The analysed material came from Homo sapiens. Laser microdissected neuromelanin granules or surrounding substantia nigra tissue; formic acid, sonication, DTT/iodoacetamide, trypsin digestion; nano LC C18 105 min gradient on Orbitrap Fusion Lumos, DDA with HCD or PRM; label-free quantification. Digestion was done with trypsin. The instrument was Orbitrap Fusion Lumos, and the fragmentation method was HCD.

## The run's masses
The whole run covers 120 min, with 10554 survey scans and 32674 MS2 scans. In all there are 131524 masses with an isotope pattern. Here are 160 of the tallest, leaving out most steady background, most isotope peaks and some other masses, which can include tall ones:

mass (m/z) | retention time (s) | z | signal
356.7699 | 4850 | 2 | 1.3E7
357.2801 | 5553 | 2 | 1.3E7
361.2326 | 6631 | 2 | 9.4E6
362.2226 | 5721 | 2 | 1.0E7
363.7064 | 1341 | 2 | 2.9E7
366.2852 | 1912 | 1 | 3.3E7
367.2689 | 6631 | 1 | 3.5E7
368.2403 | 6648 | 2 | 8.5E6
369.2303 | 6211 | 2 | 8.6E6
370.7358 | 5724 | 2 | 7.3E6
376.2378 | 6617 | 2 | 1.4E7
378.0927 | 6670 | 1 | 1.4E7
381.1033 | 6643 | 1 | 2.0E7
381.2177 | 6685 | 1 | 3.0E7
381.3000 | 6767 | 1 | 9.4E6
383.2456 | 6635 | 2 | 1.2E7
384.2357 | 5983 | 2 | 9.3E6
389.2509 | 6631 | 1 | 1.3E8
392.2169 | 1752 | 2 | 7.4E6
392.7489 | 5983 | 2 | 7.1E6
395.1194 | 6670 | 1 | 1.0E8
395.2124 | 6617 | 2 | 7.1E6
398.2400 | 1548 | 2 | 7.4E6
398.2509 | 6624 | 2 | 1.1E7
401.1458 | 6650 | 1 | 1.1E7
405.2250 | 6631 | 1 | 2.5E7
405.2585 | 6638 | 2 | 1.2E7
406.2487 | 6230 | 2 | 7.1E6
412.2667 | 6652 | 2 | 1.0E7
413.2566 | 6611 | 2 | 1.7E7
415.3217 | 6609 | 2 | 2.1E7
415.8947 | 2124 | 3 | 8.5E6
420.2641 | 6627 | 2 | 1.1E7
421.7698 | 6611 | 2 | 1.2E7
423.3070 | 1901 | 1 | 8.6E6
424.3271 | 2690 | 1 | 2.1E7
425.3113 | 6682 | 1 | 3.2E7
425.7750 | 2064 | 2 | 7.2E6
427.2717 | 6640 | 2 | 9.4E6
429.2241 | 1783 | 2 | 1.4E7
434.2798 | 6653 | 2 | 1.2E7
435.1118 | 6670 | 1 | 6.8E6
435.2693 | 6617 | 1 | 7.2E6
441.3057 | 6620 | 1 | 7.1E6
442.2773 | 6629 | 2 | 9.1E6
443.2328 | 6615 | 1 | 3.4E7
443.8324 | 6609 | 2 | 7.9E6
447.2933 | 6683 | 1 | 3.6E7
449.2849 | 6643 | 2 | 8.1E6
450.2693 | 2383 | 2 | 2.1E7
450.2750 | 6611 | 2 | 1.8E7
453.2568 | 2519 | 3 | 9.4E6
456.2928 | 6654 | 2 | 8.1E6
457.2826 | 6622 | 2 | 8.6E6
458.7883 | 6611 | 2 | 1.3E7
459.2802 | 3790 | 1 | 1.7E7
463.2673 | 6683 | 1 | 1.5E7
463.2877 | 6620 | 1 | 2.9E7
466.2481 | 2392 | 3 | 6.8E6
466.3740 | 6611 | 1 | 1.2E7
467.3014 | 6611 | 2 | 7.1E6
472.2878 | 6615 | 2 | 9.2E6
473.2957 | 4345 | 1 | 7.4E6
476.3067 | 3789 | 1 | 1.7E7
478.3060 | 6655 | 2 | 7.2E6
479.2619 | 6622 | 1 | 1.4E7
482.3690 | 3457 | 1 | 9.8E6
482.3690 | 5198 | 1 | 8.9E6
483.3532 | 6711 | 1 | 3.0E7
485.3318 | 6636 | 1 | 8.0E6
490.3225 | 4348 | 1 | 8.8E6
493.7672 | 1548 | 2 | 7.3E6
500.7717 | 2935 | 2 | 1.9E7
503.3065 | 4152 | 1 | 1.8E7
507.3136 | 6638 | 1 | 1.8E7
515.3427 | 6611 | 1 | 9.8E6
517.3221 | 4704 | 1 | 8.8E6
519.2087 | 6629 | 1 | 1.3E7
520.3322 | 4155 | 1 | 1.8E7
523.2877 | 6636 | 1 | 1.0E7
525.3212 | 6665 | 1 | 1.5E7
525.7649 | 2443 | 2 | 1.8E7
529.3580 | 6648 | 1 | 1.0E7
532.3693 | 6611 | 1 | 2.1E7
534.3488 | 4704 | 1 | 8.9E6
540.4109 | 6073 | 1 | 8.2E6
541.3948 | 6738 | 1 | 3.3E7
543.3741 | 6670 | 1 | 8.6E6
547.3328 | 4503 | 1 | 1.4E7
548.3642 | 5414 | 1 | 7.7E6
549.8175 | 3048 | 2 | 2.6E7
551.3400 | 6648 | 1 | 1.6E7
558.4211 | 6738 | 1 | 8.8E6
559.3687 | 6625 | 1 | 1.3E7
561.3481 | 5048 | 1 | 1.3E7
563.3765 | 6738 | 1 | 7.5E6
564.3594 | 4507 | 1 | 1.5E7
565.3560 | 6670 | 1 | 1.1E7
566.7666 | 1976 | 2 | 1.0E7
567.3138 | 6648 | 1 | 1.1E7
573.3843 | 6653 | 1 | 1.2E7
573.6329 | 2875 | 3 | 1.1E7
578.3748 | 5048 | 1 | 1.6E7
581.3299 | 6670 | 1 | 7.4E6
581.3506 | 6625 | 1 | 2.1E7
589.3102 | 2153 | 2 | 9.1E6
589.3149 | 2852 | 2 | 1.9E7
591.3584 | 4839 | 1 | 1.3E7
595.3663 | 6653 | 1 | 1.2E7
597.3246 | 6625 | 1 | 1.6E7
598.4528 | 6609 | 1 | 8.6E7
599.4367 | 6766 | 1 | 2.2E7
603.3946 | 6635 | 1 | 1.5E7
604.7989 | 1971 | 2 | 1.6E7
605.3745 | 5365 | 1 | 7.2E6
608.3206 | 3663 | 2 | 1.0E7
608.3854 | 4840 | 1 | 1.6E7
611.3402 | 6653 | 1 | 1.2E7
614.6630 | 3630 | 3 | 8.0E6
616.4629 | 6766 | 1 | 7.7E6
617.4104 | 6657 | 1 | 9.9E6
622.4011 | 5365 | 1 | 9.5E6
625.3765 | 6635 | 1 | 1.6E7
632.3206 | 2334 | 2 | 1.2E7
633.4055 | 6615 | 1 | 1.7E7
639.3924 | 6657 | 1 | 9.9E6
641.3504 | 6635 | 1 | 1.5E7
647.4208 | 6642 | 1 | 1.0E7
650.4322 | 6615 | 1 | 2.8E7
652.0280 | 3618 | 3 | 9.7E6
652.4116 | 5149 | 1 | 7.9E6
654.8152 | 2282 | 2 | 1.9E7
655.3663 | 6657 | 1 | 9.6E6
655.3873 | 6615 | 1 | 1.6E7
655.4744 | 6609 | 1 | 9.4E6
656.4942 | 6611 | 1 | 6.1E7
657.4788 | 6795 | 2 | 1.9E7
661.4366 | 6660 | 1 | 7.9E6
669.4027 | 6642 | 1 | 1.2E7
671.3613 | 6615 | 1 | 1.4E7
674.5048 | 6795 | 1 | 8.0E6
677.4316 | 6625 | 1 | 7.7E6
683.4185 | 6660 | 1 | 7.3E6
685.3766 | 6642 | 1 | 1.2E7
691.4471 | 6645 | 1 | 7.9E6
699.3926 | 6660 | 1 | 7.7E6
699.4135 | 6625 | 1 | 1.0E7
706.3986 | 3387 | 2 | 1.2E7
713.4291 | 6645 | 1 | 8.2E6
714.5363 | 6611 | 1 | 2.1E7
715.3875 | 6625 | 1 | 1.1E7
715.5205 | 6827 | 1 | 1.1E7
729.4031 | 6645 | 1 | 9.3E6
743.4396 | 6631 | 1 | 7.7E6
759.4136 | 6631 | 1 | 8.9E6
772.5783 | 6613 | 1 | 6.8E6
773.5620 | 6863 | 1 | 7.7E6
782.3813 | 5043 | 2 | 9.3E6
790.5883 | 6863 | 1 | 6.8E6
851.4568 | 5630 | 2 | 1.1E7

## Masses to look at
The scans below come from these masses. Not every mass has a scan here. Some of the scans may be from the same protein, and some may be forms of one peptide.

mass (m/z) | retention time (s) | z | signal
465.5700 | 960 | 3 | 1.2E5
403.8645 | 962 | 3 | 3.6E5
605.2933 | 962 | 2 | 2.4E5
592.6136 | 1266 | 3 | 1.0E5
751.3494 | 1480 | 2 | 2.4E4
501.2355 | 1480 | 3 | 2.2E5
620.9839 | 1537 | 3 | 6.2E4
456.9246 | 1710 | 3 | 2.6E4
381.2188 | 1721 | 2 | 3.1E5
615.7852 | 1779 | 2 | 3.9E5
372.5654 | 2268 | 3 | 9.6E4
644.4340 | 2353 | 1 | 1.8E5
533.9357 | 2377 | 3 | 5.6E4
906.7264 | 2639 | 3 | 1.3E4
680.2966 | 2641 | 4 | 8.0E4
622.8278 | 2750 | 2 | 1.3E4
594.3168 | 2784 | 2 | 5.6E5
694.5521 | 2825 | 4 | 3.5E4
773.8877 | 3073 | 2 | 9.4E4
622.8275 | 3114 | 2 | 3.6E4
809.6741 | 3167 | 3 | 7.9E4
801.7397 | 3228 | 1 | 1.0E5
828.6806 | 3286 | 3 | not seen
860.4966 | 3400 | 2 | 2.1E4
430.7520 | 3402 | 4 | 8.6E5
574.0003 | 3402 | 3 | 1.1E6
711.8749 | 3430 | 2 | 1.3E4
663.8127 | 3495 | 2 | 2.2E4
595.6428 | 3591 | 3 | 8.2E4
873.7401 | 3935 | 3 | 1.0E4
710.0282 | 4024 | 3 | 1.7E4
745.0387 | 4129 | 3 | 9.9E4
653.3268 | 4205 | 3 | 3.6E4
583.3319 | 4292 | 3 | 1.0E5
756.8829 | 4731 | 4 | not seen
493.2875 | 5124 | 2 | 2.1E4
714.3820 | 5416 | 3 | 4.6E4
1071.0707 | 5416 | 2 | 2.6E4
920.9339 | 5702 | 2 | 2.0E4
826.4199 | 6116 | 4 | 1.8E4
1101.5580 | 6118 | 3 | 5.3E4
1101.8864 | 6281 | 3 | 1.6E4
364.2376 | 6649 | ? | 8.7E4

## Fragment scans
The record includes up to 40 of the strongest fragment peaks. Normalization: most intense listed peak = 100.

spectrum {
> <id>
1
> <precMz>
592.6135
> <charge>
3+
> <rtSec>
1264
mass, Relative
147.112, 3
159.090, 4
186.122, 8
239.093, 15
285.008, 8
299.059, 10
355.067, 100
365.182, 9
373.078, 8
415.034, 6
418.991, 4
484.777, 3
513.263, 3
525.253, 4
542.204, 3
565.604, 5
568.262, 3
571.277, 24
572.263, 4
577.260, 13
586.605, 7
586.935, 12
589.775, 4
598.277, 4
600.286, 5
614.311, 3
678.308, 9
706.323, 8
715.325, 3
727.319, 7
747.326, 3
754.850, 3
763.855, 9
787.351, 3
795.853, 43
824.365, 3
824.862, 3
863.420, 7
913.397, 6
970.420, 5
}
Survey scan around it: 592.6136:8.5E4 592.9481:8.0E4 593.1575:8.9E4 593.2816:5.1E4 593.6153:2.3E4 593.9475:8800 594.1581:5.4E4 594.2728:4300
Proposed peptides:
1. (+57.02)-KPAEDEWGKTPDAM(+15.99)K, tentative, 60%
2. K(+57.02)PAEDEWGKTPDAM(+15.99)K, doubtful, 30%
Positional isomers that this scan does not fully resolve.
Source protein: Ferritin light chain (FTL, P02792)
Assigned peaks, taking the likeliest candidate: 147.112 (y1) | 159.090 (imm. W) | 186.122 (b1) | 365.182 (y3) | 513.263 (y5-CH4SO) | 525.253 (y9(2+)) | 542.204 (PAEDE internal) | 571.277 (parent-CH4SO(3+)) | 577.260 (y5) | 586.605 (parent-H2O(3+)) | 586.935 (parent-NH3(3+)) | 589.775 (y10(2+)) | 598.277 (b5) | 600.286 (b10(2+)) | 614.311 (y6-CH4SO) | 678.308 (y6) | 706.323 (b12(2+)) | 715.325 (y13-CH4SO(2+)) | 727.319 (b6) | 747.326 (y13(2+)) | 763.855 (y14-CH4SO(2+)) | 795.853 (y14(2+)) | 863.420 (y8) | 913.397 (b7) | 970.420 (b8)

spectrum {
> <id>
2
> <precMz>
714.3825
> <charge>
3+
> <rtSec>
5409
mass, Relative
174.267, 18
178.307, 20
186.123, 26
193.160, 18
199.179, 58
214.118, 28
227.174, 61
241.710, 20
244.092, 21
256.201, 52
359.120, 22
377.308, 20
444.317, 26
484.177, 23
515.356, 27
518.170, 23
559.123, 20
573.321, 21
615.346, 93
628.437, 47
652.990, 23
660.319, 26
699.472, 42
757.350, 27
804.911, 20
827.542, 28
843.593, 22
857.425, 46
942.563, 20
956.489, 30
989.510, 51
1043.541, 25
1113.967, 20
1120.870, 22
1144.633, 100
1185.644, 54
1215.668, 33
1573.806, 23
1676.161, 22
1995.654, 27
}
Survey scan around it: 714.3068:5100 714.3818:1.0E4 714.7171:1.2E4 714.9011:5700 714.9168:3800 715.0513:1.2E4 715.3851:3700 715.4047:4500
Proposed peptides:
1. IIITGDEDVDQDQALALAIK, fairly confident, 90%
Source protein: Band 4.1-like protein 1 (EPB41L1, Q9H4G0)
Assigned peaks: 199.179 (a2) | 227.174 (b2) | 359.120 (DQD internal) | 444.317 (y4) | 515.356 (y5) | 628.437 (y6) | 699.472 (y7) | 827.542 (y8) | 857.425 (b8) | 942.563 (y9) | 956.489 (b9) | 1185.644 (y11)

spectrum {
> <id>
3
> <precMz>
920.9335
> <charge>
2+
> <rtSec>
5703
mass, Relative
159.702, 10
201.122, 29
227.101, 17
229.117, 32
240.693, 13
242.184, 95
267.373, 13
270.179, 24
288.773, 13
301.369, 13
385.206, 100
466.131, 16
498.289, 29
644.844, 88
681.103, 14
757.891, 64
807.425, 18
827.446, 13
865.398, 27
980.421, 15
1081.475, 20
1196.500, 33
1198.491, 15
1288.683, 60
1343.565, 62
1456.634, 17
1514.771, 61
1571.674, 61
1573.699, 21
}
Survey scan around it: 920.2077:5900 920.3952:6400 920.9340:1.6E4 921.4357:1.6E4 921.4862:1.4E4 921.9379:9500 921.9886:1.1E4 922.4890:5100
Proposed peptides:
1. (+57.02)-VIDIFDTDGNGEVDFK, doubtful, 30%
Source protein: Calcineurin subunit B type 1 (PPP3R1, P63098), if the peptide is right
Assigned peaks: 201.122 (ID-CO internal) | 229.117 (ID internal) | 242.184 (a2) | 270.179 (b2) | 385.206 (b3) | 498.289 (b4) | 865.398 (y8) | 980.421 (y9) | 1081.475 (y10) | 1196.500 (y11) | 1343.565 (y12) | 1571.674 (y14)

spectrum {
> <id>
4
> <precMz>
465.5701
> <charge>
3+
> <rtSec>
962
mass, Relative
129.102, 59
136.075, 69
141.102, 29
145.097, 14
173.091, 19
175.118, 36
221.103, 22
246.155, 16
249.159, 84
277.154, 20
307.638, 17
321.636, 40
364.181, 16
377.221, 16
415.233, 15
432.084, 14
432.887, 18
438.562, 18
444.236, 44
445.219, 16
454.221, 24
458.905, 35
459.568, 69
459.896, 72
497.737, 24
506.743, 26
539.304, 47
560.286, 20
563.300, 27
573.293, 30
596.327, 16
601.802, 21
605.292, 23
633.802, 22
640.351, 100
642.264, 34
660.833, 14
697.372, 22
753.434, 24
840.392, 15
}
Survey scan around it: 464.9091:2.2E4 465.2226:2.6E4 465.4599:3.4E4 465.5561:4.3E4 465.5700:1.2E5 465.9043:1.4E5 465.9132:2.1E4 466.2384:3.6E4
Proposed peptides:
1. KM(+15.99)GDH(+57.02)LTNLHR, tentative, 60%
2. KM(+15.99)GD(+57.02)HLTNLHR, doubtful, 15%
Positional isomers that this scan does not fully resolve.
Source protein: Ferritin light chain (FTL, P02792), if the peptide is right
Assigned peaks, taking the likeliest candidate: 175.118 (y1) | 321.636 (b5(2+)) | 377.221 (y6(2+)) | 444.236 (parent-CH4SO(3+)) | 459.568 (parent-H2O(3+)) | 459.896 (parent-NH3(3+)) | 539.304 (y4) | 560.286 (y9(2+)) | 601.802 (y10-CH4SO(2+)) | 633.802 (y10(2+)) | 640.351 (y5) | 642.264 (b5) | 753.434 (y6)

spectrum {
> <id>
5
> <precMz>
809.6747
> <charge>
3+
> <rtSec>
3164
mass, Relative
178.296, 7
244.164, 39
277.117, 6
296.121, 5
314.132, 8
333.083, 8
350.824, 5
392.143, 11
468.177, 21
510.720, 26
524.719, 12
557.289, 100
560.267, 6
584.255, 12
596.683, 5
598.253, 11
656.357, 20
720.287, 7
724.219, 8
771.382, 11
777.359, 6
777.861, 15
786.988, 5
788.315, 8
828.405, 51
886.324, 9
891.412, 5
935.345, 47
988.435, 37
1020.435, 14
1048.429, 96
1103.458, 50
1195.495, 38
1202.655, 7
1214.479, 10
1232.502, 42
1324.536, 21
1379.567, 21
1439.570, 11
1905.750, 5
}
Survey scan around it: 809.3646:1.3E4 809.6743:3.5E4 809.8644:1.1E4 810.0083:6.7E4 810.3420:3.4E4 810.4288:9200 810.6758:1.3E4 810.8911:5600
Proposed peptides:
1. DSAQRDDM(+15.99)IFEDC(+57.02)GDVPSEPK, confident, 99%
Source protein: Sodium/potassium-transporting ATPase subunit beta-1 (ATP1B1, P05026)
Assigned peaks: 244.164 (y2) | 277.117 (FE internal) | 296.121 (PSE-H2O internal) | 314.132 (PSE internal) | 333.083 (DC(+57.02)G internal) | 392.143 (FED internal) | 468.177 (b8(2+)) | 524.719 (b9(2+)) | 557.289 (y5) | 598.253 (b10(2+)) | 656.357 (y6) | 720.287 (b12(2+)) | 771.382 (y7) | 788.315 (b7) | 828.405 (y8) | 886.324 (b15(2+)) | 935.345 (b8) | 988.435 (y9) | 1020.435 (a9) | 1048.429 (b9) | 1103.458 (y10) | 1195.495 (b10) | 1232.502 (y11) | 1324.536 (b11) | 1379.567 (y12) | 1439.570 (b12)

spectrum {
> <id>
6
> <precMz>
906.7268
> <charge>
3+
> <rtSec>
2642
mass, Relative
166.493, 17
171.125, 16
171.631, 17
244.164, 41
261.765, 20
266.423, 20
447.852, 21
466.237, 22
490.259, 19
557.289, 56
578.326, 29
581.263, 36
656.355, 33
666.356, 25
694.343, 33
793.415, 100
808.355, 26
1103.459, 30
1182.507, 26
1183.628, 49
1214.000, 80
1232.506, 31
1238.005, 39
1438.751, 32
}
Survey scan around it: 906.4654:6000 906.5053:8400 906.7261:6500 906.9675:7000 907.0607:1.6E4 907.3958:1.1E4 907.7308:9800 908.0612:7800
Relative to scan 5, this peptide measures about 291.16 Da heavier. The peaks in common include scan 5's y2, y5, y6, y10 and y11.
Proposed peptides:
1. YKDSAQRDDM(+15.99)IFEDC(+57.02)GDVPSEPK, fairly confident, 90%
Source protein: Sodium/potassium-transporting ATPase subunit beta-1 (ATP1B1, P05026)
Assigned peaks: 244.164 (y2) | 557.289 (y5) | 656.355 (y6) | 808.355 (b13(2+)) | 1103.459 (y10) | 1214.000 (y21(2+)) | 1232.506 (y11) | 1238.005 (b21(2+))

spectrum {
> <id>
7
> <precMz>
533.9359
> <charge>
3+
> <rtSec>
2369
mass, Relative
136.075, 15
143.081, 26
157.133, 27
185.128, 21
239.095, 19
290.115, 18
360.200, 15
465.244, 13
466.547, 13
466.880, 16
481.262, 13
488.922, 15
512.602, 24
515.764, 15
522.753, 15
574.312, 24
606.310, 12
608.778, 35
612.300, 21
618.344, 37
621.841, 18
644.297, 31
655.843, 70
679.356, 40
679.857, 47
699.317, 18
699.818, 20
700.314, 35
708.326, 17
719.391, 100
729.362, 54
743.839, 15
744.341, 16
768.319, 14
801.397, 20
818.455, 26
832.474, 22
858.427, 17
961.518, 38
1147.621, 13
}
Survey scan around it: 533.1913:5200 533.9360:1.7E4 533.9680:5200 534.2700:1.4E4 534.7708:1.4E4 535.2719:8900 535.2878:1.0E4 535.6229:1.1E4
Proposed peptides:
1. AAM(+15.99)YSVEITVEKDK, confident, 99%
Source protein: Paralemmin-1 (PALM, O75781)
Assigned peaks: 136.075 (imm. Y) | 143.081 (b2) | 290.115 (b3) | 360.200 (y6(2+)) | 481.262 (y8(2+)) | 512.602 (parent-CH4SO(3+)) | 574.312 (y10(2+)) | 618.344 (y5) | 655.843 (y11(2+)) | 719.391 (y6) | 729.362 (y12(2+)) | 768.319 (b7) | 832.474 (y7) | 961.518 (y8) | 1147.621 (y10)

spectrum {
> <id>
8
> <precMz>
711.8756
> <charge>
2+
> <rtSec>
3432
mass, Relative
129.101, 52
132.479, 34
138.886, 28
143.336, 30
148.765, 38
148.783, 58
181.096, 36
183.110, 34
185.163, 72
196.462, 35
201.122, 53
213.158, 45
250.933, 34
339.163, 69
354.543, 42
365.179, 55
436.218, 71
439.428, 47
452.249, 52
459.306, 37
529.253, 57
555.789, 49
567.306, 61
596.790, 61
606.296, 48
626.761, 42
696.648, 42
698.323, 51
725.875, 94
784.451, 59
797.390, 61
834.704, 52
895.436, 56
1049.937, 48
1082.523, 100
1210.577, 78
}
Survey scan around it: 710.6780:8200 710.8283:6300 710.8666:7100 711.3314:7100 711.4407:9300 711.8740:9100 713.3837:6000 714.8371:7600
Proposed peptides:
1. VLQGDLVM(+15.99)NVYR, doubtful, 30%
2. VLQTLREM(+15.99)M(+57.02)TK, doubtful, 25%
3. VLQTLRE(+57.02)M(+15.99)MTK, doubtful, 15%
Assigned peaks, taking the likeliest candidate: 185.163 (a2) | 213.158 (b2) | 596.790 (y10-H2O(2+)) | 698.323 (y5) | 797.390 (y6) | 1082.523 (y9) | 1210.577 (y10)

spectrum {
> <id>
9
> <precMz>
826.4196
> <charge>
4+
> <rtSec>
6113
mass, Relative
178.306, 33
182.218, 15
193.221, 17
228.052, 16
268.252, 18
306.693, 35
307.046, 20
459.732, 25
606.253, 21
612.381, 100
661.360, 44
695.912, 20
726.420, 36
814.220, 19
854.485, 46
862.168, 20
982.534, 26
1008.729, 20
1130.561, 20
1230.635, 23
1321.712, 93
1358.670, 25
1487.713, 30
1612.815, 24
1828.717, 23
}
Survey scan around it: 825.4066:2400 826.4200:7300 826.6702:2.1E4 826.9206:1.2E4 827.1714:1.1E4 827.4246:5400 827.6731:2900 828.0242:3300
Proposed peptides:
1. KLDLDNSGSLSVEEFM(+15.99)SLPELQQNPLVQR, fairly confident, 90%
Source protein: Calcineurin subunit B type 1 (PPP3R1, P63098)
Assigned peaks: 306.693 (y5(2+)) | 612.381 (y5) | 661.360 (y11(2+)) | 726.420 (y6) | 854.485 (y7) | 982.534 (y8) | 1130.561 (b11) | 1321.712 (y11) | 1358.670 (b13) | 1487.713 (b14)

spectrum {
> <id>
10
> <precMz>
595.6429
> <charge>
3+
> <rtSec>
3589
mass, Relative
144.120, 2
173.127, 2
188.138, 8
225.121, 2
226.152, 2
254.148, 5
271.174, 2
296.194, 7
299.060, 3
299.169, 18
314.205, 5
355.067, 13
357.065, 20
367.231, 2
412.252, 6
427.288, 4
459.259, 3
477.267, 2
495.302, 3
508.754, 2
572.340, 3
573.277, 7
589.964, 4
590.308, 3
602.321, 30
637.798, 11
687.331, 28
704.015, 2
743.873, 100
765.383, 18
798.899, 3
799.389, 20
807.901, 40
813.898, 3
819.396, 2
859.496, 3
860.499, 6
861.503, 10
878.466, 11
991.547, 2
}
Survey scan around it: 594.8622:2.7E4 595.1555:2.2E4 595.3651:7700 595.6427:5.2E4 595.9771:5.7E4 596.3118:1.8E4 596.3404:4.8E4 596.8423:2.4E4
Proposed peptides:
1. GLQLEGELEELRQDR, tentative, 60%
Source protein: Putative uncharacterized protein LOC400499 (Q6ZTK2), if the peptide is right
Assigned peaks: 271.174 (a3) | 299.169 (b3) | 412.252 (b4) | 589.964 (parent-NH3(3+)) | 687.331 (y11(2+)) | 743.873 (y12(2+)) | 798.899 (y13-H2O(2+)) | 799.389 (y13-NH3(2+)) | 807.901 (y13(2+))
Likely also present: LSILYPATTGR/2 at m/z 596.34, with 314.205 (b3) | 427.288 (b4) | 602.321 (y6) | 765.383 (y7) | 878.466 (y8) | 991.547 (y9)

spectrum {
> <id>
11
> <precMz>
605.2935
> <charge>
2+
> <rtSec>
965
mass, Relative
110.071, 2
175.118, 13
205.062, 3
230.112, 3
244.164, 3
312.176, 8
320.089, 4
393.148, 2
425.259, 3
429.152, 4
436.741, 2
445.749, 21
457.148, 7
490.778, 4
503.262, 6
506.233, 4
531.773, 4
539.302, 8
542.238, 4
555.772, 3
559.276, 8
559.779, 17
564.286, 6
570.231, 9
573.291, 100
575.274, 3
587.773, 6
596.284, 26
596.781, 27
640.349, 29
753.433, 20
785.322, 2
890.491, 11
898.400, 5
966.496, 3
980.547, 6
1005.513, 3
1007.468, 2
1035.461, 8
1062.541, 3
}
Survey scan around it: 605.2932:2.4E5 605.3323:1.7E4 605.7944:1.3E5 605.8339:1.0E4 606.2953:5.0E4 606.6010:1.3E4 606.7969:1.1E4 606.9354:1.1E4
Proposed peptides:
1. M(+15.99)GDHLTNLHR, confident, 99%
Source protein: Ferritin light chain (FTL, P02792)
Assigned peaks: 110.071 (imm. H) | 175.118 (y1) | 205.062 (b2) | 312.176 (y2) | 320.089 (b3) | 393.148 (b4-CH4SO) | 425.259 (y3) | 429.152 (a4) | 436.741 (y7-H2O(2+)) | 445.749 (y7(2+)) | 457.148 (b4) | 503.262 (y8(2+)) | 506.233 (b5-CH4SO) | 531.773 (y9(2+)) | 539.302 (y4) | 542.238 (a5) | 570.231 (b5) | 573.291 (parent-CH4SO(2+)) | 596.284 (parent-H2O(2+)) | 596.781 (parent-NH3(2+)) | 640.349 (y5) | 753.433 (y6) | 785.322 (b7) | 890.491 (y7) | 898.400 (b8) | 1005.513 (y8) | 1007.468 (a9) | 1035.461 (b9) | 1062.541 (y9)

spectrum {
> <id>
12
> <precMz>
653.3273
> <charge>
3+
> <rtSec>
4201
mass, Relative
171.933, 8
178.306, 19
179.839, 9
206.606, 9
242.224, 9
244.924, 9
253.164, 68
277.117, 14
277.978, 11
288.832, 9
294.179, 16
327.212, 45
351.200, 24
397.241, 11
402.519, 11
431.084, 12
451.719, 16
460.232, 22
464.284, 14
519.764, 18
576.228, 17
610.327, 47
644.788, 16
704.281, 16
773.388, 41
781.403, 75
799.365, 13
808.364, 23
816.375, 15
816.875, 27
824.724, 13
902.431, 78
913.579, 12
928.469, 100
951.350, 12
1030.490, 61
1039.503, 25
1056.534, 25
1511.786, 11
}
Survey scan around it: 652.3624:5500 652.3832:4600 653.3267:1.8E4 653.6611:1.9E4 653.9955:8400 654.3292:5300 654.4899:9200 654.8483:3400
Proposed peptides:
1. (+57.02)-IRPGEYEQFESTIGFK, leaning, 70%
Source protein: Band 4.1-like protein 1 (EPB41L1, Q9H4G0), if the peptide is right
Assigned peaks: 277.117 (FE internal) | 294.179 (y2) | 327.212 (b2) | 351.200 (y3) | 451.719 (b7(2+)) | 464.284 (y4) | 519.764 (y9-H2O(2+)) | 576.228 (PGEYE internal) | 610.327 (b5) | 704.281 (PGEYEQ internal) | 773.388 (b6) | 781.403 (y7) | 816.375 (y14(2+)) | 816.875 (y14(2+) M+1) | 902.431 (b7) | 928.469 (y8) | 1030.490 (b8) | 1039.503 (y9-NH3) | 1056.534 (y9)

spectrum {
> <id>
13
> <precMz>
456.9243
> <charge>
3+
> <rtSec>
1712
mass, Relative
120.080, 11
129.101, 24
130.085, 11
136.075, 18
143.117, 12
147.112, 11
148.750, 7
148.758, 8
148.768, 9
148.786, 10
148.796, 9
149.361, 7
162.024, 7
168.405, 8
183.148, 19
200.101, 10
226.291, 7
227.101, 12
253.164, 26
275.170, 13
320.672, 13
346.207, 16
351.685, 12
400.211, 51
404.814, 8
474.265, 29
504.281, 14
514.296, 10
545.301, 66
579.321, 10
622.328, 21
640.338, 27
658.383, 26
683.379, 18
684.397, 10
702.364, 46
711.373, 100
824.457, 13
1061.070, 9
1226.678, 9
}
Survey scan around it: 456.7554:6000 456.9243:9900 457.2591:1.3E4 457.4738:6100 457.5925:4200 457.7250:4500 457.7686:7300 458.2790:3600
Proposed peptides:
1. (+57.02)-LRPESALAQAQK, doubtful, 30%
2. LRPE(+57.02)SALAQAQK, doubtful, 25%
Positional isomers that this scan does not fully resolve.
Source protein: Mitochondrial import receptor subunit TOM70 (TOMM70, O94826), if the peptide is right
Assigned peaks, taking the likeliest candidate: 129.101 (y1-H2O) | 130.085 (y1-NH3) | 143.117 (a1) | 147.112 (y1) | 200.101 (AQ internal) | 227.101 (PE internal) | 275.170 (y2) | 320.672 (b5(2+)) | 346.207 (y3) | 474.265 (y4) | 545.301 (y5) | 622.328 (b5-H2O) | 640.338 (b5) | 658.383 (y6) | 683.379 (a6) | 711.373 (b6) | 824.457 (b7)

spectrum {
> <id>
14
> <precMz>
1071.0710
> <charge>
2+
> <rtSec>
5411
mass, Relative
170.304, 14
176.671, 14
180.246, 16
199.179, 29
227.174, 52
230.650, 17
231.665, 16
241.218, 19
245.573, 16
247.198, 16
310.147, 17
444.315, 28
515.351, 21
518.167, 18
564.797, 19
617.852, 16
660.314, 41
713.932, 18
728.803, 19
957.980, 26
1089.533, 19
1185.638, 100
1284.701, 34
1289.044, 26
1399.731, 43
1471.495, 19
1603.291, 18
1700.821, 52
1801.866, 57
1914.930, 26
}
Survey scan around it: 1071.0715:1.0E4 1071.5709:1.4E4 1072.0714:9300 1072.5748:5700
Same neutral mass as scan 2, in a different charge state and at about the same time. The peaks in common include scan 2's b2, y4, y5 and y11.
Proposed peptides:
1. IIITGDEDVDQDQALALAIK, fairly confident, 90%
Source protein: Band 4.1-like protein 1 (EPB41L1, Q9H4G0)
Assigned peaks: 199.179 (a2) | 227.174 (b2) | 444.315 (y4) | 515.351 (y5) | 957.980 (y18(2+)) | 1185.638 (y11) | 1284.701 (y12) | 1399.731 (y13) | 1700.821 (y16) | 1801.866 (y17)

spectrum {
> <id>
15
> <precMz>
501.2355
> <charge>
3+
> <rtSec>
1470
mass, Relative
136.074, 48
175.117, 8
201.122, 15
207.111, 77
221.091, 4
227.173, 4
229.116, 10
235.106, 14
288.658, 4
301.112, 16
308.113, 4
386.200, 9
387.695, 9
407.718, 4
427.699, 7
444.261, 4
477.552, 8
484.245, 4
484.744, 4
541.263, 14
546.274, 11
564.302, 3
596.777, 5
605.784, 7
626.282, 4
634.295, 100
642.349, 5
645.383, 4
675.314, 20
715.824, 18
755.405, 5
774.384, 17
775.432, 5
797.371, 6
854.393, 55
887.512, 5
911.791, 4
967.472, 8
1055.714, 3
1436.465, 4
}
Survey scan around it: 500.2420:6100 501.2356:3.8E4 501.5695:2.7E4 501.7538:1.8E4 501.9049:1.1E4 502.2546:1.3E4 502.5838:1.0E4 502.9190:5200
Proposed peptides:
1. AYGENIGYSEKDR, confident, 99%
Source protein: Sodium/potassium-transporting ATPase subunit beta-1 (ATP1B1, P05026)
Assigned peaks: 136.074 (imm. Y) | 175.117 (y1) | 207.111 (a2) | 221.091 (YG internal) | 235.106 (b2) | 301.112 (GEN internal) | 427.699 (y7(2+)) | 477.552 (y12(3+)) | 484.245 (y8(2+)) | 484.744 (y8(2+) M+1) | 541.263 (y9(2+)) | 596.777 (y10-H2O(2+)) | 605.784 (y10(2+)) | 634.295 (y11(2+)) | 715.824 (y12(2+)) | 797.371 (y6) | 854.393 (y7) | 967.472 (y8)

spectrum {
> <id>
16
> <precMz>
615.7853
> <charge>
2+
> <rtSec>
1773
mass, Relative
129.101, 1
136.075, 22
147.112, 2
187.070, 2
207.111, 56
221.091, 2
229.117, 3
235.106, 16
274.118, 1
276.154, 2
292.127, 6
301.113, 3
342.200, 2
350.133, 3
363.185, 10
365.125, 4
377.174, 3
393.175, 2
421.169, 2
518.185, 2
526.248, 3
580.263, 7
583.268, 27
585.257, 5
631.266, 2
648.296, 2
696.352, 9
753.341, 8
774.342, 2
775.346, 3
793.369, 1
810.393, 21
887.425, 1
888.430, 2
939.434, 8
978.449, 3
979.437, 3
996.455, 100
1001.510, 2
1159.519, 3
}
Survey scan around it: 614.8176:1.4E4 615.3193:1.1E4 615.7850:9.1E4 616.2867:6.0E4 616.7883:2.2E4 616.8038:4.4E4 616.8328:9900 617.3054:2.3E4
Relative to scan 15, this peptide measures about 271.13 Da lighter. The peaks in common include scan 15's b2. Moved by the same mass, divided by the ion's charge: scan 15's y6 to 526.248 (y4 here), y7 to 583.268 (y5 here), y8 to 696.352 (y6 here), y12(2+) to 580.263 (y10(2+) here).
Proposed peptides:
1. AYGENIGYSEK, confident, 99%
Source protein: Sodium/potassium-transporting ATPase subunit beta-1 (ATP1B1, P05026)
Assigned peaks: 129.101 (y1-H2O) | 136.075 (imm. Y) | 147.112 (y1) | 187.070 (GE internal) | 207.111 (a2) | 221.091 (YG internal) | 235.106 (b2) | 274.118 (b3-H2O) | 276.154 (y2) | 292.127 (b3) | 301.113 (GEN internal) | 350.133 (YGE internal) | 363.185 (y3) | 393.175 (a4) | 421.169 (b4) | 518.185 (b5-NH3) | 526.248 (y4) | 580.263 (y10(2+)) | 583.268 (y5) | 631.266 (b6-NH3) | 648.296 (b6) | 696.352 (y6) | 793.369 (y7-NH3) | 810.393 (y7) | 939.434 (y8) | 978.449 (y9-H2O) | 979.437 (y9-NH3) | 996.455 (y9) | 1159.519 (y10)

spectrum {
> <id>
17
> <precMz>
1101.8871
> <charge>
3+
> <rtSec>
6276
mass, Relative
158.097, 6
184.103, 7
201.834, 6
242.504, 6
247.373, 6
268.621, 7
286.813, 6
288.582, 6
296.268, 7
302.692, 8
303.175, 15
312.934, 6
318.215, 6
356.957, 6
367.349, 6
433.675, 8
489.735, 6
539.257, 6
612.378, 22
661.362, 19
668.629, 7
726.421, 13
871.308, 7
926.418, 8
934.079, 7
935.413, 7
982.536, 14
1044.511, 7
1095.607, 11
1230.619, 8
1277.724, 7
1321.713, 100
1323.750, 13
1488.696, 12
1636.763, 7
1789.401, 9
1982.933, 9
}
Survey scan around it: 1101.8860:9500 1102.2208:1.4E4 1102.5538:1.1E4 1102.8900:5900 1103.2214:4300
Compared with scan 9, this peptide measures about 0.99 Da heavier. Shared peaks include that scan's y5, y6, y8, y11 and y11(2+). Shifted by that mass: scan 9's b14 to 1488.696.
Proposed peptides:
1. KLDLDN(+0.98)SGSLSVEEFM(+15.99)SLPELQQNPLVQR, leaning, 75%
Source protein: Calcineurin subunit B type 1 (PPP3R1, P63098), if the peptide is right
Assigned peaks: 303.175 (y2) | 612.378 (y5) | 661.362 (y11(2+)) | 726.421 (y6) | 926.418 (b17-H2O(2+)) | 935.413 (b17(2+)) | 982.536 (y8) | 1044.511 (b10) | 1230.619 (b12) | 1321.713 (y11) | 1488.696 (b14)

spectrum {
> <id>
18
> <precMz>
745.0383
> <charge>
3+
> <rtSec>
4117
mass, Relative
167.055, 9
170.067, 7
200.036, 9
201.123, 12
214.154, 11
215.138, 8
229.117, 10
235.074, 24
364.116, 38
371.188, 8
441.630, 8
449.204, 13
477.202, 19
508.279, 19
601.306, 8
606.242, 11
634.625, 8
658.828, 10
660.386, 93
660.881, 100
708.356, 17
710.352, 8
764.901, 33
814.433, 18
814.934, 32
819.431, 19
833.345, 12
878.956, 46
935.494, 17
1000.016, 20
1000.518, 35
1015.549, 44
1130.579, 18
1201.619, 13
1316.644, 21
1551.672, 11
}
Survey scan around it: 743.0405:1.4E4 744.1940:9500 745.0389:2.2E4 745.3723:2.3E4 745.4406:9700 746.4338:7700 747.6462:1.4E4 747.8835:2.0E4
Proposed peptides:
1. SM(+15.99)EIEVLVDADPVVDSSQKR, confident, 99%
Source protein: Cytosolic acyl coenzyme A thioester hydrolase (ACOT7, O00154)
Assigned peaks: 201.123 (EV-CO internal) | 229.117 (EV internal) | 235.074 (b2) | 364.116 (b3) | 449.204 (a4) | 477.202 (b4) | 508.279 (y9(2+)) | 601.306 (y11(2+)) | 606.242 (b5) | 658.828 (y12(2+)) | 708.356 (y13(2+)) | 764.901 (y14(2+)) | 814.433 (y15(2+)) | 814.934 (y15(2+) M+1) | 819.431 (y7) | 878.956 (y16(2+)) | 935.494 (y17(2+)) | 1000.016 (y18(2+)) | 1000.518 (y18(2+) M+1) | 1015.549 (y9) | 1130.579 (y10) | 1201.619 (y11) | 1316.644 (y12)

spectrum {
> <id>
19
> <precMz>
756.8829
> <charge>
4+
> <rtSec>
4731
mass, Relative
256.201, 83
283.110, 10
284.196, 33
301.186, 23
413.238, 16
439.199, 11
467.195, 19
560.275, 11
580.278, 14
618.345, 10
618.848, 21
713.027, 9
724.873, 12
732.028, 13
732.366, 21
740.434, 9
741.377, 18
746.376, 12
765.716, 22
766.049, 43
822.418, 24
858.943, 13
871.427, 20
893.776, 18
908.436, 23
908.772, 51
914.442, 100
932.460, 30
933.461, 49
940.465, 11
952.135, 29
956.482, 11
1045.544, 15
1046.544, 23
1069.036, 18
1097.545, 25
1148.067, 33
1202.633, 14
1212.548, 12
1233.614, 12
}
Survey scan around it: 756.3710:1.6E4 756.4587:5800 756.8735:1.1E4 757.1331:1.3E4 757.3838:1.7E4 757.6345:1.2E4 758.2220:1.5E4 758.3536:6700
Proposed peptides:
1. (+57.02)-ILEM(+15.99)GITGPEGHALSRPEELEAEAVFR, doubtful, 35%
Source protein: Dihydropyrimidinase-related protein 1 (CRMP1, Q14194), if the peptide is right
Assigned peaks: 256.201 (a2) | 284.196 (b2) | 413.238 (b3) | 560.275 (b4) | 713.027 (y19(3+)) | 732.028 (y20(3+)) | 732.366 (y20(3+) M+1) | 765.716 (y21(3+)) | 766.049 (y21(3+) M+1) | 822.418 (y23(3+)) | 858.943 (y15(2+)) | 871.427 (y24(3+)) | 914.442 (y25(3+)) | 952.135 (y26(3+)) | 1069.036 (y19(2+)) | 1097.545 (y20(2+)) | 1148.067 (y21(2+))

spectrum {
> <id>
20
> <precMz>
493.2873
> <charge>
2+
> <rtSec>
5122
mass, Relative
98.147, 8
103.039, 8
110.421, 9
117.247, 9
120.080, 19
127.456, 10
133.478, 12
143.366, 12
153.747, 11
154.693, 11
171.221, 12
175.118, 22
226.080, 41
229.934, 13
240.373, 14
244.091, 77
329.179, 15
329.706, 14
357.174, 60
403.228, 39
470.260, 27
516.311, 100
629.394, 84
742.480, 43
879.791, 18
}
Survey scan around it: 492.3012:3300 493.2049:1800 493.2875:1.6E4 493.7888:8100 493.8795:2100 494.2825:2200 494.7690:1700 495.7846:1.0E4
Proposed peptides:
1. ENILLQQK, confident, 98%
Source protein: Flagellum-associated coiled-coil domain-containing protein 1 (FLACC1, Q96Q35)
Assigned peaks: 226.080 (b2-H2O) | 244.091 (b2) | 329.179 (a3) | 357.174 (b3) | 403.228 (y3) | 470.260 (b4) | 516.311 (y4) | 629.394 (y5) | 742.480 (y6)

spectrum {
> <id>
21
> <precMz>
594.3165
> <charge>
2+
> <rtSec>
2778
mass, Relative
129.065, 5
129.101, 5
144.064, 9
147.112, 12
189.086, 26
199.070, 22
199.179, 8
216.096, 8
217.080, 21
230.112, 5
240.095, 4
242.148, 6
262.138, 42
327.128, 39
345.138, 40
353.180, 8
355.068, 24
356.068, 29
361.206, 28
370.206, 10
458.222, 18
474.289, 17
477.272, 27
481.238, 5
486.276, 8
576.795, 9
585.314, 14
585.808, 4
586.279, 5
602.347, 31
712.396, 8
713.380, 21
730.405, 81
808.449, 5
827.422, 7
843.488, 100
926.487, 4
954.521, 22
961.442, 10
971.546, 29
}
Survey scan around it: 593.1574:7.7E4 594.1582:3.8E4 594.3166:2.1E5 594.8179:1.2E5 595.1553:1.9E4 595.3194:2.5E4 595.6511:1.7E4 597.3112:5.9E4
Proposed peptides:
1. DTQLQQIVDK, confident, 99%
Source protein: Calcineurin subunit B type 1 (PPP3R1, P63098)
Assigned peaks: 129.101 (y1-H2O) | 147.112 (y1) | 189.086 (a2) | 199.070 (b2-H2O) | 217.080 (b2) | 230.112 (TQ internal) | 242.148 (QL internal) | 262.138 (y2) | 327.128 (b3-H2O) | 345.138 (b3) | 361.206 (y3) | 370.206 (QLQ internal) | 458.222 (b4) | 474.289 (y4) | 477.272 (y8-H2O(2+)) | 486.276 (y8(2+)) | 585.314 (parent-H2O(2+)) | 586.279 (b5) | 602.347 (y5) | 712.396 (y6-H2O) | 713.380 (y6-NH3) | 730.405 (y6) | 827.422 (b7) | 843.488 (y7) | 926.487 (b8) | 954.521 (y8-NH3) | 971.546 (y8)

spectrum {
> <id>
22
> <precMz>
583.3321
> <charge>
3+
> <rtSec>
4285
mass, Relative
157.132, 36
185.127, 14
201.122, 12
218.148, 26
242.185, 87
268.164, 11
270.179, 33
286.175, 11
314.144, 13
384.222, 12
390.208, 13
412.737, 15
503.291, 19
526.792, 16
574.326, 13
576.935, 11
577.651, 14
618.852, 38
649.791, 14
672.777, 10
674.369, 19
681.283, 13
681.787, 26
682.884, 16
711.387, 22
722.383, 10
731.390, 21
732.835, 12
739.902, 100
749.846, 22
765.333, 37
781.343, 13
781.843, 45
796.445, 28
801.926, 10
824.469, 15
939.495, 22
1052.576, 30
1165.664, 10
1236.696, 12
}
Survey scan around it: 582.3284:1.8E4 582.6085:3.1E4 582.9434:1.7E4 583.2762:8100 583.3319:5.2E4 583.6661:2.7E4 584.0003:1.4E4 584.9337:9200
Proposed peptides:
1. K(+27.99)LNQALLDLHALGSAR, fairly confident, 90%
Source protein: Ferritin light chain (FTL, P02792)
Assigned peaks: 157.132 (AL-CO internal) | 185.127 (AL internal) | 242.185 (a2) | 270.179 (b2) | 314.144 (NQA internal) | 384.222 (b3) | 390.208 (y4) | 412.737 (y8(2+)) | 503.291 (y5) | 526.792 (y10(2+)) | 574.326 (y6) | 577.651 (parent-NH3(3+)) | 618.852 (y12(2+)) | 674.369 (y13-NH3(2+)) | 682.884 (y13(2+)) | 711.387 (y7) | 731.390 (y14-NH3(2+)) | 739.902 (y14(2+)) | 796.445 (y15(2+)) | 824.469 (y8) | 939.495 (y9) | 1052.576 (y10) | 1165.664 (y11) | 1236.696 (y12)

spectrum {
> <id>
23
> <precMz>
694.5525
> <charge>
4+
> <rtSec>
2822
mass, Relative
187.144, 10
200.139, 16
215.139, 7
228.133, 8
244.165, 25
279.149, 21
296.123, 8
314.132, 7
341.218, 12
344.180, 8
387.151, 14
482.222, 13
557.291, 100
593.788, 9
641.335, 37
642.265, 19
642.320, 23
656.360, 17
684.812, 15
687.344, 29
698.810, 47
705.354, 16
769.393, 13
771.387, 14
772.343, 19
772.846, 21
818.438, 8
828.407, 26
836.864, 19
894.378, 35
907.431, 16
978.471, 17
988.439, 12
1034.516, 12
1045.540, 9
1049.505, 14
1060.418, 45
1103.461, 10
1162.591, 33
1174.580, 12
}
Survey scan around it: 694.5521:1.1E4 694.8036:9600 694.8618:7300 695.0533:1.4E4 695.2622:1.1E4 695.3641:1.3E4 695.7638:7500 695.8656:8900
Proposed peptides: no confident match

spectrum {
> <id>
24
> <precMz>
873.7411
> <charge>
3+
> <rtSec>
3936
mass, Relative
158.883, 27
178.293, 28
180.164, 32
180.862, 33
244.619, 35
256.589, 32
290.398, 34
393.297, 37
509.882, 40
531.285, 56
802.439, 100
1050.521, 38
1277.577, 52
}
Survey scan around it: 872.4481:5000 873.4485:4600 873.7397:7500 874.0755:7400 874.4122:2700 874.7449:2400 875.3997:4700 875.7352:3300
Proposed peptides:
1. AIEIDNKC(+57.02)DFAYETM(+15.99)GTIEVQR, tentative, 60%
Source protein: Mitochondrial import receptor subunit TOM70 (TOMM70, O94826), if the peptide is right
Assigned peaks: 531.285 (y4) | 802.439 (y7) | 1050.521 (y9) | 1277.577 (b11)

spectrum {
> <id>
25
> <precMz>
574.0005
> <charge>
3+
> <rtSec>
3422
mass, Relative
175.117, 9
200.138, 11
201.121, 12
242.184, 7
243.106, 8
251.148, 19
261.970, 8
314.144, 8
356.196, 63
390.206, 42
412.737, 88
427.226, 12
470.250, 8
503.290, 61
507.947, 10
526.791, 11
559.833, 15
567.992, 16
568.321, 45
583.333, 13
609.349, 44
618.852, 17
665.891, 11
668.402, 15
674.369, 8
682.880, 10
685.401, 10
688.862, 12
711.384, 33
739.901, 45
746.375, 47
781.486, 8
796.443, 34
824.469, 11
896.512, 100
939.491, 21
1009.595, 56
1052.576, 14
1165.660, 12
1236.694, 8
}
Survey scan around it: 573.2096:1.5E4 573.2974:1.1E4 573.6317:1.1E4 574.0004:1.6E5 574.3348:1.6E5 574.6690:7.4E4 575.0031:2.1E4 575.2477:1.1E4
Compared with scan 22, this peptide measures about 27.99 Da lighter. Recurring here: that scan's y10, y10(2+), y11, y12, y12(2+), y13(2+), y14(2+) and y15(2+). Shifted by that mass: that scan's b2 to 242.184.
Proposed peptides:
1. KLNQALLDLHALGSAR, confident, 99%
Source protein: Ferritin light chain (FTL, P02792)
Assigned peaks: 175.117 (y1) | 242.184 (b2) | 243.106 (NQ internal) | 251.148 (LH internal) | 314.144 (NQA internal) | 356.196 (y7(2+)) | 390.206 (y4) | 412.737 (y8(2+)) | 427.226 (LNQA internal) | 470.250 (y9(2+)) | 503.290 (y5) | 526.791 (y10(2+)) | 567.992 (parent-H2O(3+)) | 568.321 (parent-NH3(3+)) | 583.333 (y11(2+)) | 609.349 (b11(2+)) | 618.852 (y12(2+)) | 665.891 (b12(2+)) | 668.402 (b6) | 674.369 (y13-NH3(2+)) | 682.880 (y13(2+)) | 685.401 (b13-H2O(2+)) | 711.384 (y7) | 739.901 (y14(2+)) | 781.486 (b7) | 796.443 (y15(2+)) | 824.469 (y8) | 896.512 (b8) | 939.491 (y9) | 1009.595 (b9) | 1052.576 (y10) | 1165.660 (y11) | 1236.694 (y12)

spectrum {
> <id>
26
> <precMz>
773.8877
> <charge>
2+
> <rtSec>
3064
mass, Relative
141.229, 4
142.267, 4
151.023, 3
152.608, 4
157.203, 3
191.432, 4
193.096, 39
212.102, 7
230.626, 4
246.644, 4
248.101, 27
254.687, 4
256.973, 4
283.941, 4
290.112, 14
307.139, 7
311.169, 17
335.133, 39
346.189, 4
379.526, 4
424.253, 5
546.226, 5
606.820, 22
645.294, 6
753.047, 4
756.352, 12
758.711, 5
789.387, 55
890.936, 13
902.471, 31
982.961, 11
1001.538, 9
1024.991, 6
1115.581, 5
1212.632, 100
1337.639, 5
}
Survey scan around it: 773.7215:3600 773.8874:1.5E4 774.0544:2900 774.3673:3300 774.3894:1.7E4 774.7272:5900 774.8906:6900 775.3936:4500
Proposed peptides:
1. (+57.02)-YNPNVLPVQC(+57.02)TGK, tentative, 40%
Source protein: Sodium/potassium-transporting ATPase subunit beta-1 (ATP1B1, P05026), if the peptide is right
Assigned peaks: 193.096 (a1) | 212.102 (NP internal) | 307.139 (a2) | 311.169 (PNV internal) | 335.133 (b2) | 424.253 (PNVL internal) | 546.226 (b4) | 606.820 (y11(2+)) | 645.294 (b5) | 789.387 (y7) | 902.471 (y8) | 1001.538 (y9) | 1115.581 (y10) | 1212.632 (y11)

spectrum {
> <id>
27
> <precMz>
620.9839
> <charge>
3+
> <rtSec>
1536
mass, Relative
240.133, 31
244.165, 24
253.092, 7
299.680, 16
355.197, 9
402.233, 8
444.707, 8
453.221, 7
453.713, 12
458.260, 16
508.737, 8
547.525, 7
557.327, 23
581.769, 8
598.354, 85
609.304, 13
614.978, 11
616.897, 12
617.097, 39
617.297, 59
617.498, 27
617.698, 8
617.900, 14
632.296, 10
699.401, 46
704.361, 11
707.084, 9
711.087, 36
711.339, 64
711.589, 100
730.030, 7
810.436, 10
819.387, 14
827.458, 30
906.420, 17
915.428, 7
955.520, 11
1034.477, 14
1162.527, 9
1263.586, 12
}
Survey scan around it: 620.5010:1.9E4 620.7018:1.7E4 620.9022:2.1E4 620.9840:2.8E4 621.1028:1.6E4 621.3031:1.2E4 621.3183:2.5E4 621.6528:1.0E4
Proposed peptides:
1. KTEVVM(+15.99)N(+0.98)SQQTPVGTPK, confident, 99%
Source protein: Paralemmin-1 (PALM, O75781)
Assigned peaks: 244.165 (y2) | 299.680 (y6(2+)) | 355.197 (TPVG internal) | 402.233 (y4) | 444.707 (b8-H2O(2+)) | 453.713 (b8(2+)) | 458.260 (b4) | 508.737 (b9-H2O(2+)) | 557.327 (b5) | 581.769 (b10(2+)) | 598.354 (y6) | 614.978 (parent-H2O(3+)) | 632.296 (b11(2+)) | 699.401 (y7) | 704.361 (b6) | 810.436 (y8-NH3) | 819.387 (b7) | 827.458 (y8) | 906.420 (b8) | 955.520 (y9) | 1034.477 (b9) | 1162.527 (b10) | 1263.586 (b11)

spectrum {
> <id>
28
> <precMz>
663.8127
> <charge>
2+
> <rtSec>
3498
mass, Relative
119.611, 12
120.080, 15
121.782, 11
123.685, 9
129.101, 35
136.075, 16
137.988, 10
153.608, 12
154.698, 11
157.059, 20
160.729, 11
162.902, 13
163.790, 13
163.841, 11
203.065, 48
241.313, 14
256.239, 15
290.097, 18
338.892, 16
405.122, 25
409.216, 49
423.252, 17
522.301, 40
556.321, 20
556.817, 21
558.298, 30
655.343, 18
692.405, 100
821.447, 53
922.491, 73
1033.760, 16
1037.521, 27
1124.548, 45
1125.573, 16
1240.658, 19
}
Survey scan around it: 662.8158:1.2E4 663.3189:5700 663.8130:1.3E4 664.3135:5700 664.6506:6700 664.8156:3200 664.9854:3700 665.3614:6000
Proposed peptides:
1. SDSDTEGLLFSR, confident, 99%
Source protein: Band 4.1-like protein 1 (EPB41L1, Q9H4G0)
Assigned peaks: 120.080 (imm. F) | 203.065 (b2) | 290.097 (b3) | 405.122 (b4) | 409.216 (y3) | 522.301 (y4) | 692.405 (y6) | 821.447 (y7) | 922.491 (y8) | 1037.521 (y9) | 1124.548 (y10)

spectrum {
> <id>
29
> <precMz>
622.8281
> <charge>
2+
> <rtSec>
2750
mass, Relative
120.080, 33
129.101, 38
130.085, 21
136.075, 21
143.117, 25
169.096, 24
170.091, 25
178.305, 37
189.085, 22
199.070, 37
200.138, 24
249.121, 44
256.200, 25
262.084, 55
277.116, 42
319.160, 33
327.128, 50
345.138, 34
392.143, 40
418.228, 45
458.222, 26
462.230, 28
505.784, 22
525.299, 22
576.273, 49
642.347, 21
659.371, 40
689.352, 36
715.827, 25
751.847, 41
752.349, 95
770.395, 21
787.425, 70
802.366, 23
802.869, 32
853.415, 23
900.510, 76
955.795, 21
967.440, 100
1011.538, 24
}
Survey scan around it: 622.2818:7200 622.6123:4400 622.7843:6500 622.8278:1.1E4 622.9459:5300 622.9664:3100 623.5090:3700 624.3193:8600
Compared with scan 21, this peptide measures about 57.02 Da heavier. Recurring here: scan 21's b3 and b4. Shifted by that mass: that scan's y2 to 319.160, y3 to 418.228, y5 to 659.371, y6 to 787.425, y7 to 900.510.
Proposed peptides:
1. DTQLQQIVD(+57.02)K, leaning, 75%
Source protein: Calcineurin subunit B type 1 (PPP3R1, P63098), if the peptide is right
Assigned peaks: 129.101 (y1-H2O) | 130.085 (y1-NH3) | 189.085 (a2) | 199.070 (b2-H2O) | 319.160 (y2) | 327.128 (b3-H2O) | 345.138 (b3) | 418.228 (y3) | 458.222 (b4) | 505.784 (y8-H2O(2+)) | 642.347 (y5-NH3) | 659.371 (y5) | 770.395 (y6-NH3) | 787.425 (y6) | 900.510 (y7) | 1011.538 (y8-NH3)

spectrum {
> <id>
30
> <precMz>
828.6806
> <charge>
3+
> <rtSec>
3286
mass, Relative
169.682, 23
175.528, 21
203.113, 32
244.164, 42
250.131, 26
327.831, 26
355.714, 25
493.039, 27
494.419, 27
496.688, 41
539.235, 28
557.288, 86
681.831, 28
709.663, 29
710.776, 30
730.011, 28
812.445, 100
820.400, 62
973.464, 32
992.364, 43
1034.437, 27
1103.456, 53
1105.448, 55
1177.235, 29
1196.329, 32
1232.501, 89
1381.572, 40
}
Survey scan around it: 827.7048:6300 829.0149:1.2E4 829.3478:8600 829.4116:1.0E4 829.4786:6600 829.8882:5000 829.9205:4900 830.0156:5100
Proposed peptides:
1. (+57.02)-DSAQRDDM(+15.99)IFEDC(+57.02)GDVPSEPK, doubtful, 10%
2. DSAQRD(+57.02)DM(+15.99)IFEDC(+57.02)GDVPSEPK, doubtful, 5%
3. DSAQRDD(+57.02)M(+15.99)IFEDC(+57.02)GDVPSEPK, doubtful, 5%
4. D(+57.02)SAQRDDM(+15.99)IFEDC(+57.02)GDVPSEPK, doubtful, 5%
Positional isomers that this scan does not fully resolve.
Source protein: Sodium/potassium-transporting ATPase subunit beta-1 (ATP1B1, P05026), if the peptide is right
Assigned peaks, taking the likeliest candidate: 244.164 (y2) | 496.688 (b8(2+)) | 557.288 (y5) | 992.364 (b8) | 1103.456 (y10) | 1105.448 (b9) | 1232.501 (y11) | 1381.572 (b11)

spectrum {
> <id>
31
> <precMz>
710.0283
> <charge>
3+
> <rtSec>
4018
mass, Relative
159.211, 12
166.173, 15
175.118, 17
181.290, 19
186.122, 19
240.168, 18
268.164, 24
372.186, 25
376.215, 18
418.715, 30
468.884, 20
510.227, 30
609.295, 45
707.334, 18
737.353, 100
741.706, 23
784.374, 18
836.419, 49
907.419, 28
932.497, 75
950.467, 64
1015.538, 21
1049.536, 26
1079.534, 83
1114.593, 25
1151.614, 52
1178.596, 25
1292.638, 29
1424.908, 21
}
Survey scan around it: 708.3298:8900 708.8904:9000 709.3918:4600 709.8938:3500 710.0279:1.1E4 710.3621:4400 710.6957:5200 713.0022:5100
Proposed peptides:
1. (+57.02)-HSVEVQVNVM(+15.99)SENILTGAK, doubtful, 25%
2. H(+57.02)SVEVQVNVM(+15.99)SENILTGAK, doubtful, 10%
Positional isomers that this scan does not fully resolve.
Source protein: Cytosolic acyl coenzyme A thioester hydrolase (ACOT7, O00154), if the peptide is right
Assigned peaks, taking the likeliest candidate: 376.215 (y4) | 418.715 (b7(2+)) | 510.227 (b4) | 609.295 (b5) | 737.353 (b6) | 836.419 (b7) | 932.497 (y9) | 950.467 (b8) | 1015.538 (y10-CH4SO) | 1049.536 (b9) | 1079.534 (y10) | 1178.596 (y11) | 1292.638 (y12)

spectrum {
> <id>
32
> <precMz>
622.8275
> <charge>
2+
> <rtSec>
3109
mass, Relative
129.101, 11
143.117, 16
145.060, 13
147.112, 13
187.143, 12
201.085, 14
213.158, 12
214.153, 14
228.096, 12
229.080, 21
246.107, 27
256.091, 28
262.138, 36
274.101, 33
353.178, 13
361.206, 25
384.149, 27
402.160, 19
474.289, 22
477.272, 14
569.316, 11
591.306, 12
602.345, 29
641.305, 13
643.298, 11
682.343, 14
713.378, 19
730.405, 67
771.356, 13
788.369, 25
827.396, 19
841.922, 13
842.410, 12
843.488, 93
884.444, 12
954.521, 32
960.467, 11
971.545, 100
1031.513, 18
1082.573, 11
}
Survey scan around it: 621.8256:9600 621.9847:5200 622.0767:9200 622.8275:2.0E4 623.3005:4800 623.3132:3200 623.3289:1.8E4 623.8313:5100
Compared with scan 21, this peptide measures about 57.02 Da heavier. Shared peaks include scan 21's y1, y2, y3, y4, y5, y6, y7 and y8. Moved by the same mass: scan 21's b2 to 274.101, b3 to 402.160, b5 to 643.298, b7 to 884.444.
Proposed peptides:
1. (+57.02)-DTQLQQIVDK, leaning, 70%
Source protein: Calcineurin subunit B type 1 (PPP3R1, P63098), if the peptide is right
Assigned peaks: 129.101 (y1-H2O) | 145.060 (a1) | 147.112 (y1) | 213.158 (IV internal) | 246.107 (a2) | 256.091 (b2-H2O) | 262.138 (y2) | 274.101 (b2) | 361.206 (y3) | 384.149 (b3-H2O) | 402.160 (b3) | 474.289 (y4) | 477.272 (y8-H2O(2+)) | 602.345 (y5) | 643.298 (b5) | 713.378 (y6-NH3) | 730.405 (y6) | 771.356 (b6) | 843.488 (y7) | 884.444 (b7) | 954.521 (y8-NH3) | 971.545 (y8)

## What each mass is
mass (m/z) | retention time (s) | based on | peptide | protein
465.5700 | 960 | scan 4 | KM(+15.99)GDH(+57.02)LTNLHR (uncertain) | FTL, if the peptide is right
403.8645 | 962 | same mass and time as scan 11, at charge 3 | M(+15.99)GDHLTNLHR | FTL
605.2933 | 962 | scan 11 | M(+15.99)GDHLTNLHR | FTL
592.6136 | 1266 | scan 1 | (+57.02)-KPAEDEWGKTPDAM(+15.99)K (site uncertain) | FTL
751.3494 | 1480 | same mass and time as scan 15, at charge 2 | AYGENIGYSEKDR | ATP1B1
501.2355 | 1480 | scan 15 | AYGENIGYSEKDR | ATP1B1
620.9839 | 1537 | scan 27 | KTEVVM(+15.99)N(+0.98)SQQTPVGTPK | PALM
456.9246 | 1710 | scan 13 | (+57.02)-LRPESALAQAQK (only a guess) | TOMM70, if the peptide is right
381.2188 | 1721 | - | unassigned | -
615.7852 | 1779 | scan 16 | AYGENIGYSEK | ATP1B1
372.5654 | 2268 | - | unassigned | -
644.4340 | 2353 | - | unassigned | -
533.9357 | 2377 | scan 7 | AAM(+15.99)YSVEITVEKDK | PALM
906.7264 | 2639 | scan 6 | YKDSAQRDDM(+15.99)IFEDC(+57.02)GDVPSEPK | ATP1B1
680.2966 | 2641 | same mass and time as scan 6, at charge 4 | YKDSAQRDDM(+15.99)IFEDC(+57.02)GDVPSEPK | ATP1B1
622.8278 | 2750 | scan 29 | DTQLQQIVD(+57.02)K (uncertain) | PPP3R1, if the peptide is right
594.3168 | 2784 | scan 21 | DTQLQQIVDK | PPP3R1
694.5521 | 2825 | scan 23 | unassigned | -
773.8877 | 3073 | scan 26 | (+57.02)-YNPNVLPVQC(+57.02)TGK (only a guess) | ATP1B1, if the peptide is right
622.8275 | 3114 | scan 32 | (+57.02)-DTQLQQIVDK (uncertain) | PPP3R1, if the peptide is right
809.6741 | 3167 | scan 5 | DSAQRDDM(+15.99)IFEDC(+57.02)GDVPSEPK | ATP1B1
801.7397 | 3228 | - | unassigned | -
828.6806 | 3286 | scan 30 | (+57.02)-DSAQRDDM(+15.99)IFEDC(+57.02)GDVPSEPK (only a guess) | ATP1B1, if the peptide is right
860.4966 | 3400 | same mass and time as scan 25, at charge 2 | KLNQALLDLHALGSAR | FTL
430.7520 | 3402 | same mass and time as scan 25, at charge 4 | KLNQALLDLHALGSAR | FTL
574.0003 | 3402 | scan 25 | KLNQALLDLHALGSAR | FTL
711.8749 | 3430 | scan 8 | VLQGDLVM(+15.99)NVYR (only a guess) | -
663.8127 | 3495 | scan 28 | SDSDTEGLLFSR | EPB41L1
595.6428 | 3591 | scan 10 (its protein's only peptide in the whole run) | GLQLEGELEELRQDR (uncertain) | Putative uncharacterized protein LOC400499 (Q6ZTK2), if the peptide is right (rests on one peptide)
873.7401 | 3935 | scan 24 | AIEIDNKC(+57.02)DFAYETM(+15.99)GTIEVQR (uncertain) | TOMM70, if the peptide is right
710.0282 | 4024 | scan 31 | (+57.02)-HSVEVQVNVM(+15.99)SENILTGAK (only a guess) | ACOT7, if the peptide is right
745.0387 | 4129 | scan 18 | SM(+15.99)EIEVLVDADPVVDSSQKR | ACOT7
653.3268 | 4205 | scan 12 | (+57.02)-IRPGEYEQFESTIGFK (uncertain) | EPB41L1, if the peptide is right
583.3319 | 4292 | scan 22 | K(+27.99)LNQALLDLHALGSAR | FTL
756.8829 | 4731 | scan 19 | (+57.02)-ILEM(+15.99)GITGPEGHALSRPEELEAEAVFR (only a guess) | CRMP1, if the peptide is right
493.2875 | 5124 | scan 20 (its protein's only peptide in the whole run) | ENILLQQK | FLACC1 (rests on one peptide)
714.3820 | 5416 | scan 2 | IIITGDEDVDQDQALALAIK | EPB41L1
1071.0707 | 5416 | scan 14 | IIITGDEDVDQDQALALAIK | EPB41L1
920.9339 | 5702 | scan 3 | (+57.02)-VIDIFDTDGNGEVDFK (only a guess) | PPP3R1, if the peptide is right
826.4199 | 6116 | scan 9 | KLDLDNSGSLSVEEFM(+15.99)SLPELQQNPLVQR | PPP3R1
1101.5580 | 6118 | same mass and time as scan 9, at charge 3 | KLDLDNSGSLSVEEFM(+15.99)SLPELQQNPLVQR | PPP3R1
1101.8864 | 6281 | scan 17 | KLDLDN(+0.98)SGSLSVEEFM(+15.99)SLPELQQNPLVQR (uncertain) | PPP3R1, if the peptide is right
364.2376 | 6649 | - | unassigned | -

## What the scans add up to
- Scans 1, 11, 22 and 25: 3 peptides of Ferritin light chain (FTL, P02792). These scans cover residues 84-98, 106-121 and 145-154 of its 175 residues. Scan 4 may belong here too.
- Scans 2, 14 and 28: 2 peptides of Band 4.1-like protein 1 (EPB41L1, Q9H4G0). These scans cover residues 648-659 and 828-847 of its 881 residues. Scan 12 may belong here too.
- Scans 5, 6, 15 and 16: 4 peptides of Sodium/potassium-transporting ATPase subunit beta-1 (ATP1B1, P05026). These scans cover residues 112-134 and 278-290 of its 303 residues. Scans 26 and 30 may belong here too.
- Scans 7 and 27: 2 peptides of Paralemmin-1 (PALM, O75781). These scans cover residues 131-147 and 167-180 of its 387 residues.
- Scans 9 and 21: 2 peptides of Calcineurin subunit B type 1 (PPP3R1, P63098). These scans cover residues 29-57 and 126-135 of its 170 residues. Scans 3, 17, 29 and 32 may belong here too.